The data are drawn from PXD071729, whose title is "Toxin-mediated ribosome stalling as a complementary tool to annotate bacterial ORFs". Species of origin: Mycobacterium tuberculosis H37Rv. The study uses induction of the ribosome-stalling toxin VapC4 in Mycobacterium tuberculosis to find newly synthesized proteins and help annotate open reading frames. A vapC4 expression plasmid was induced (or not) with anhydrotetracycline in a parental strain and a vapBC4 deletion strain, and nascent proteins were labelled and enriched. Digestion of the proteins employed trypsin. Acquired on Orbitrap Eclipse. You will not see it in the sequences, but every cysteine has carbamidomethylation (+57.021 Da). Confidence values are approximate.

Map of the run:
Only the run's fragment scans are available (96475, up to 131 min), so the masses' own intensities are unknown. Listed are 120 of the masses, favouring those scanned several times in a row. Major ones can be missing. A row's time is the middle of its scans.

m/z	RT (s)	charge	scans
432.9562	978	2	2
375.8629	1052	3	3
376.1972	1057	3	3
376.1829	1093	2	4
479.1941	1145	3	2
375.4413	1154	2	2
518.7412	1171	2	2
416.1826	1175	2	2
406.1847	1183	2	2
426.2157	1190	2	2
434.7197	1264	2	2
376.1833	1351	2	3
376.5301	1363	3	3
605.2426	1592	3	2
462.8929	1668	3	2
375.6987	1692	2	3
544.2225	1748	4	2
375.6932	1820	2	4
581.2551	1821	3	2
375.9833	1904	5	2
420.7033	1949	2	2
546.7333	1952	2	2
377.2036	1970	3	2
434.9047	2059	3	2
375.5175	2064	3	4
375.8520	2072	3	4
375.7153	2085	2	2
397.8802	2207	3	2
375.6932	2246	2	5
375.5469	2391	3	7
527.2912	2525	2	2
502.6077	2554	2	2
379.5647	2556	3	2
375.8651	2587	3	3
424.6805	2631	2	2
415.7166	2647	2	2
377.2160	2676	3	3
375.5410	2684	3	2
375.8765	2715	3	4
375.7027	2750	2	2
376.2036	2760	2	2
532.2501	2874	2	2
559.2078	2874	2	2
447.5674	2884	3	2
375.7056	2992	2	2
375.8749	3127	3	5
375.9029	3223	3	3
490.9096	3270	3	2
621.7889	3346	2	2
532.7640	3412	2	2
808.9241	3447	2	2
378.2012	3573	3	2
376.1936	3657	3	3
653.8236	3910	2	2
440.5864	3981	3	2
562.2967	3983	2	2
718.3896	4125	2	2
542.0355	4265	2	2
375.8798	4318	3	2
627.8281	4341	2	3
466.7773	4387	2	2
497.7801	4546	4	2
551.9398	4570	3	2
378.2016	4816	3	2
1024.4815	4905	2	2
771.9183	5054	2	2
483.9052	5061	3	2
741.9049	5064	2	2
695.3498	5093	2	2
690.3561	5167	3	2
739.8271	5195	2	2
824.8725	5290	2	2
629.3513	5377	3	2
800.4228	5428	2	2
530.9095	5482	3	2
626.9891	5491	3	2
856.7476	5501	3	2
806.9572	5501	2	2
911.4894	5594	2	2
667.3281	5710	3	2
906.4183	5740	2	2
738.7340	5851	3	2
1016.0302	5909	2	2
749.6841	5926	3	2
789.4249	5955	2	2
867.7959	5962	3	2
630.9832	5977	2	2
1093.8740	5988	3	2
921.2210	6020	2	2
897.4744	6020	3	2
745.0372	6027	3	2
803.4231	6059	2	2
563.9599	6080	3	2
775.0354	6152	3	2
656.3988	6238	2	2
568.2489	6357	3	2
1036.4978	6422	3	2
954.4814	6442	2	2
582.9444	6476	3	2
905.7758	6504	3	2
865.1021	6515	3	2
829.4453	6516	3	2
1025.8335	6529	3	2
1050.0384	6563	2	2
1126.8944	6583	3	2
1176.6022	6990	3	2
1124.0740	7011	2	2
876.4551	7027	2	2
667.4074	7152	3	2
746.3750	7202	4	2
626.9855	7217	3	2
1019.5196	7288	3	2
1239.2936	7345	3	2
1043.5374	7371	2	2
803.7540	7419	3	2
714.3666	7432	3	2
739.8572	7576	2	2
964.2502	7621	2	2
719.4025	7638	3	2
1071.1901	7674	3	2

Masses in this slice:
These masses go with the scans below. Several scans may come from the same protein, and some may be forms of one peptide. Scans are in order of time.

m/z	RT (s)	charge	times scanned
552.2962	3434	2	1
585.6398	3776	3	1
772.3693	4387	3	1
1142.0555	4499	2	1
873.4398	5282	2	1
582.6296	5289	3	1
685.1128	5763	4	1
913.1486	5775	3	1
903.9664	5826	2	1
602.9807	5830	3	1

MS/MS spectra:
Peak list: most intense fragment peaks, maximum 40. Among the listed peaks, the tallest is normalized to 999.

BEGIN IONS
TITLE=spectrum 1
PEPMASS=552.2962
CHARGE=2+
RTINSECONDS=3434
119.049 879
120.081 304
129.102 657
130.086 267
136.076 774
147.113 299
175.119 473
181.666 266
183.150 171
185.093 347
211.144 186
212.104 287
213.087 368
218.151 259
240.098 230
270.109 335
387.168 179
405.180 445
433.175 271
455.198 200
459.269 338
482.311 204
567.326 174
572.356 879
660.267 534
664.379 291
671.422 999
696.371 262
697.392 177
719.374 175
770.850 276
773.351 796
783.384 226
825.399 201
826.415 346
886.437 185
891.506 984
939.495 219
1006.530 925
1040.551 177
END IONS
Peptide matches: {"PDGYVLVQGR": 0.99}
From: Thioredoxin reductase (trxB, P9WHH1)
Peaks accounted for: {"136.076": "Imm-Y", "175.119": "y1", "185.093": "a2", "213.087": "b2", "270.109": "b3", "405.180": "a4", "433.175": "b4", "459.269": "y4", "572.356": "y5", "671.422": "y6", "891.506": "y8", "1006.530": "y9"}

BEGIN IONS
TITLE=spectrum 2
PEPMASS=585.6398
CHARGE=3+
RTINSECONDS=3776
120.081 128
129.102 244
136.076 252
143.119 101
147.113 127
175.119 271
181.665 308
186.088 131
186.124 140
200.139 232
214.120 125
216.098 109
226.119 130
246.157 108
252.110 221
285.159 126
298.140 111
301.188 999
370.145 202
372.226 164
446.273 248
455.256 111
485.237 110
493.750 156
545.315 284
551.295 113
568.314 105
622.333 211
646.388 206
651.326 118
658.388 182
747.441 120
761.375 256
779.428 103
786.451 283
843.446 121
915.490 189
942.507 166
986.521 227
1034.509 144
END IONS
Peptide matches: {"NHTVVAVDGDTTVTGLR": 0.99}
From: Thioredoxin reductase (trxB, P9WHH1)
Peaks accounted for: {"175.119": "y1", "252.110": "b2", "446.273": "y4", "551.295": "b5", "622.333": "b6", "646.388": "y6", "747.441": "y7", "1034.509": "y10"}

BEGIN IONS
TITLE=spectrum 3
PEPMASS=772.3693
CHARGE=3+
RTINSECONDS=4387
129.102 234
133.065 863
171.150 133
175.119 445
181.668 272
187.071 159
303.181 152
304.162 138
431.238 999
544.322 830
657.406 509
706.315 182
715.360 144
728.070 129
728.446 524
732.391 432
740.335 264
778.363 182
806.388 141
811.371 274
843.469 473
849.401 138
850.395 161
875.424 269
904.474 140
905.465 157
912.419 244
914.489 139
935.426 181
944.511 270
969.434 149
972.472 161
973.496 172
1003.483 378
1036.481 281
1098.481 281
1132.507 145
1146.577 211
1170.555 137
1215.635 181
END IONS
Peptide matches: {"W[Dioxidation]LAEHAATGEADSTDALIGAQR": 0.85}
From: Thioredoxin reductase (trxB, P9WHH1)
Peaks accounted for: {"175.119": "y1", "187.071": "internal GE", "303.181": "y2", "304.162": "a2", "431.238": "y4", "544.322": "y5", "657.406": "y6", "728.446": "y7", "740.335": "b6", "811.371": "b7", "843.469": "y8", "912.419": "b8", "944.511": "y9", "969.434": "b9", "1098.481": "b10", "1146.577": "y11"}

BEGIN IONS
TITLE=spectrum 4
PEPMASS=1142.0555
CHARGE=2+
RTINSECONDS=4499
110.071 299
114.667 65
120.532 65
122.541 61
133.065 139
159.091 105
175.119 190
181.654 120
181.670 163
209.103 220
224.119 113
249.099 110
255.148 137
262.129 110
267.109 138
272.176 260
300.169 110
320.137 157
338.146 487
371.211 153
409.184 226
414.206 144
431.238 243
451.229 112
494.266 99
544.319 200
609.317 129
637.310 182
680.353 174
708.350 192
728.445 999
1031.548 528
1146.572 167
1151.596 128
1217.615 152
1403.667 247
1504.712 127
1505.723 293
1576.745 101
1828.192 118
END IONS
Relative to scan 3, this peptide measures about 31.99 Da lighter. Shared peaks include scan 3's y1, y4, y5, y7 and y11. Shifted by that mass: scan 3's b6 to 708.350.
Peptide matches: {"WLAEHAATGEADSTDALIGAQR": 0.99}
From: Thioredoxin reductase (trxB, P9WHH1)
Peaks accounted for: {"110.071": "Imm-H", "159.091": "Imm-W", "175.119": "y1", "209.103": "internal HA", "249.099": "internal EH-H2O", "267.109": "internal EH", "272.176": "a2", "300.169": "b2", "320.137": "internal AEH-H2O", "338.146": "internal AEH", "371.211": "b3", "409.184": "internal AEHA", "414.206": "y4-NH3", "431.238": "y4", "451.229": "internal LAEH", "544.319": "y5", "609.317": "y12++", "637.310": "b5", "680.353": "a6", "708.350": "b6", "728.445": "y7", "1031.548": "y10", "1146.572": "y11", "1217.615": "y12", "1403.667": "y14", "1504.712": "y15"}

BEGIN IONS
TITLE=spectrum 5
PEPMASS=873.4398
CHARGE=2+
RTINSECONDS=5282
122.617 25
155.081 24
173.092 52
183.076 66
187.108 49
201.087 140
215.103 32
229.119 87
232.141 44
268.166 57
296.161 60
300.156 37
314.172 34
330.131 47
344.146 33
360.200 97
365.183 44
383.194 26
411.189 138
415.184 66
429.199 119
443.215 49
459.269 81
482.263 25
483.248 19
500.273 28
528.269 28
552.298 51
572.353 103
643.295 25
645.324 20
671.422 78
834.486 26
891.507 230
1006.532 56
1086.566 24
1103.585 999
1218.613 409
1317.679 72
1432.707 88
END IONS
Relative to scan 1, the neutral mass is about 642.29 Da heavier. Shared peaks include scan 1's y4, y5, y6, y8 and y9.
Peptide matches: {"EAIDVDPDGYVLVQGR": 0.99}
From: Thioredoxin reductase (trxB, P9WHH1)
Peaks accounted for: {"173.092": "a2", "183.076": "b2-H2O", "187.108": "internal DV-CO", "201.087": "b2", "215.103": "internal DV", "229.119": "internal ID", "232.141": "y2", "296.161": "b3-H2O", "300.156": "internal AID", "314.172": "b3", "330.131": "internal DVD", "360.200": "y3", "411.189": "b4-H2O", "429.199": "b4", "443.215": "internal IDVD", "459.269": "y4", "500.273": "a5", "528.269": "b5", "552.298": "y10++", "572.353": "y5", "643.295": "b6", "645.324": "internal PDGYVL", "671.422": "y6", "834.486": "y7", "891.507": "y8", "1006.532": "y9", "1086.566": "y10-NH3", "1103.585": "y10", "1218.613": "y11", "1317.679": "y12", "1432.707": "y13"}

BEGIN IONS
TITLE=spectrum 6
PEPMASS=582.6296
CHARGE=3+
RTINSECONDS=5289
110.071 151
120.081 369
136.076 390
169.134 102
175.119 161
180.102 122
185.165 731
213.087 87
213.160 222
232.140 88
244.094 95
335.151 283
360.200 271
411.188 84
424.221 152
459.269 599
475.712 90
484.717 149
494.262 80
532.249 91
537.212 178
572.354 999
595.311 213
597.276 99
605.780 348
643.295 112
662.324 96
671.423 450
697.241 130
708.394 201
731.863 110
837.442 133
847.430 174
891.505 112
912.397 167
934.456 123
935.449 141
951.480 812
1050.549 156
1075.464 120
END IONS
Same neutral mass as scan 5, at another charge and at about the same time. The peaks in common include that scan's b6, y2, y3, y4, y5, y6 and y8.
Peptide matches: {"EAIDVDPDGYVLVQGR": 0.99}
From: Thioredoxin reductase (trxB, P9WHH1)
Peaks accounted for: {"136.076": "Imm-Y", "175.119": "y1", "232.140": "y2", "360.200": "y3", "411.188": "b4-H2O", "459.269": "y4", "572.354": "y5", "643.295": "b6", "671.423": "y6", "891.505": "y8", "912.397": "b9", "1075.464": "b10"}

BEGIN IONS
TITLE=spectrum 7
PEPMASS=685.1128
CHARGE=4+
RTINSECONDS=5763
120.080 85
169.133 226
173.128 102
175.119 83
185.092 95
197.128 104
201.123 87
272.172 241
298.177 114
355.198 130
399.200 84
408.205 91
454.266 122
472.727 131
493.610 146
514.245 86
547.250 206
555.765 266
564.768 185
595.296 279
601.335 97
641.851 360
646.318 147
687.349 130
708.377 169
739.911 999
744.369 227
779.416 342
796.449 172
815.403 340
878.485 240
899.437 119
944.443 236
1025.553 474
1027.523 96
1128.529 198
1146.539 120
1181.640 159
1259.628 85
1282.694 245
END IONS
Peptide matches: {"VRDTNTGAETTLPVTGVFVAIGHEPR": 0.99}
From: Thioredoxin reductase (trxB, P9WHH1)
Peaks accounted for: {"120.080": "b2-NH3++", "169.133": "internal PV-CO", "173.128": "internal VT-CO", "175.119": "y1", "197.128": "internal PV", "201.123": "internal VT", "272.172": "y2", "298.177": "internal PVT", "355.198": "internal PVTG", "399.200": "b8-H2O++", "408.205": "b8++", "454.266": "internal PVTGV", "472.727": "b9++", "493.610": "y14+++", "514.245": "b10-H2O++", "564.768": "b11-H2O++", "595.296": "y5", "601.335": "internal PVTGVF", "641.851": "y12++", "687.349": "b6", "708.377": "y6", "739.911": "y14++", "744.369": "b7", "779.416": "y7", "796.449": "y15++", "815.403": "b8", "878.485": "y8", "944.443": "b9", "1025.553": "y9", "1128.529": "b11-H2O", "1146.539": "b11", "1181.640": "y11", "1259.628": "b12", "1282.694": "y12"}

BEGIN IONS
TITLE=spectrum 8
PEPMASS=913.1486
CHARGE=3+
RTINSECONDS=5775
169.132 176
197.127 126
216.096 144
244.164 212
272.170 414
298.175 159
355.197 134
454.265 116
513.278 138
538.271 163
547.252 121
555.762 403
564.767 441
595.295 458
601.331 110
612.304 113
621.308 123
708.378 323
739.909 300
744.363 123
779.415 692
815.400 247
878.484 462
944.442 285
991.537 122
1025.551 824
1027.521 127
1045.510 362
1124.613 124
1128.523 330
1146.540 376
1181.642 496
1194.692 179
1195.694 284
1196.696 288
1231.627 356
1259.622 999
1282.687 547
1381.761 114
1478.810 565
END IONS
The same neutral mass as scan 7, in a different charge state and at about the same time. The peaks in common include scan 7's y5, y6, y7, y8, y9, y11, y12 and y14++.
Peptide matches: {"VRDTNTGAETTLPVTGVFVAIGHEPR": 0.99}
From: Thioredoxin reductase (trxB, P9WHH1)
Peaks accounted for: {"169.132": "internal PV-CO", "197.127": "internal PV", "216.096": "internal TN", "272.170": "y2", "298.175": "internal PVT", "355.197": "internal PVTG", "454.265": "internal PVTGV", "513.278": "y9++", "538.271": "y4", "564.767": "b11-H2O++", "595.295": "y5", "601.331": "internal PVTGVF", "621.308": "b12-H2O++", "708.378": "y6", "739.909": "y14++", "744.363": "b7", "779.415": "y7", "815.400": "b8", "878.484": "y8", "944.442": "b9", "1025.551": "y9", "1124.613": "y10", "1128.523": "b11-H2O", "1146.540": "b11", "1181.642": "y11", "1231.627": "a12", "1259.622": "b12", "1282.687": "y12", "1381.761": "y13", "1478.810": "y14"}

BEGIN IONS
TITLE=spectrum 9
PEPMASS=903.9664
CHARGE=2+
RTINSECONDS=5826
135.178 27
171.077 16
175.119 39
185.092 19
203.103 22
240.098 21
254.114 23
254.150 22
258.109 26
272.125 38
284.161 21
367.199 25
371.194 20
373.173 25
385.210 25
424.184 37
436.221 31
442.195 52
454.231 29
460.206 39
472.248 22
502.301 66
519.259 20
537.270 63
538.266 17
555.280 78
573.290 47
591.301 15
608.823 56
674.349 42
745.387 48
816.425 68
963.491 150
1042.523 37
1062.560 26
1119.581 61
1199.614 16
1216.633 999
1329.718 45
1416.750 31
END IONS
Peptide matches: {"TTSTSLPGVFAAGDLVDR": 0.99}
From: Thioredoxin reductase (trxB, P9WHH1)
Peaks accounted for: {"175.119": "y1", "185.092": "b2-H2O", "203.103": "b2", "254.150": "internal PGV", "272.125": "b3-H2O", "373.173": "b4-H2O", "385.210": "internal GDLV", "460.206": "b5-H2O", "502.301": "y4", "573.290": "b6-H2O", "591.301": "b6", "608.823": "y12++", "674.349": "y6", "816.425": "y8", "963.491": "y9", "1062.560": "b11", "1119.581": "y11", "1199.614": "y12-NH3", "1216.633": "y12", "1329.718": "y13", "1416.750": "y14"}

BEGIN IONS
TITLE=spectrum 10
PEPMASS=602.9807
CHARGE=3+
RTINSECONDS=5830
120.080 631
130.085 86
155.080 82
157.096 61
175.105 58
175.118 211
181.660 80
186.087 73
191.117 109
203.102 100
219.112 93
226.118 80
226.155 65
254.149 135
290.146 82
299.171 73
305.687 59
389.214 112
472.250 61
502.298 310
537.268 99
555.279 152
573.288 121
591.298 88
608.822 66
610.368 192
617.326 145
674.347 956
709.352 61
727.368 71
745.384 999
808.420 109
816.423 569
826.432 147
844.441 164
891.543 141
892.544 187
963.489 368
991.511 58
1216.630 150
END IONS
The same neutral mass as scan 9, in a different charge state and at about the same time. Recurring here: that scan's b6, y1, y4, y6, y8, y9, y12 and y12++.
Peptide matches: {"TTSTSLPGVFAAGDLVDR": 0.99}
From: Thioredoxin reductase (trxB, P9WHH1)
Peaks accounted for: {"120.080": "Imm-F", "155.080": "internal PG", "157.096": "internal GV", "175.105": "a2", "175.118": "y1", "191.117": "internal FA-CO", "203.102": "b2", "219.112": "internal FA", "254.149": "internal PGV", "290.146": "y2", "389.214": "y3", "502.298": "y4", "573.288": "b6-H2O", "591.298": "b6", "608.822": "y12++", "617.326": "y5", "674.347": "y6", "727.368": "b8-H2O", "816.423": "y8", "826.432": "b9-H2O", "844.441": "b9", "963.489": "y9", "991.511": "b10", "1216.630": "y12"}

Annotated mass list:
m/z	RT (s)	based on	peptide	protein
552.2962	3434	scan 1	PDGYVLVQGR	trxB
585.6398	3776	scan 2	NHTVVAVDGDTTVTGLR	trxB
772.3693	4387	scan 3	W[Dioxidation]LAEHAATGEADSTDALIGAQR	trxB
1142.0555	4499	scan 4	WLAEHAATGEADSTDALIGAQR	trxB
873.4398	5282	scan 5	EAIDVDPDGYVLVQGR	trxB
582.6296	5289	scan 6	EAIDVDPDGYVLVQGR	trxB
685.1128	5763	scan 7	VRDTNTGAETTLPVTGVFVAIGHEPR	trxB
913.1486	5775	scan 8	VRDTNTGAETTLPVTGVFVAIGHEPR	trxB
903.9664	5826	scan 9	TTSTSLPGVFAAGDLVDR	trxB
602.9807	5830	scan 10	TTSTSLPGVFAAGDLVDR	trxB

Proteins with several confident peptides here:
- Scans 1, 2, 3, 4, 5, 6, 7, 8, 9 and 10: 6 peptides of Thioredoxin reductase (trxB, P9WHH1). These scans cover residues 211-253, 259-292 and 314-335 of its 335 residues.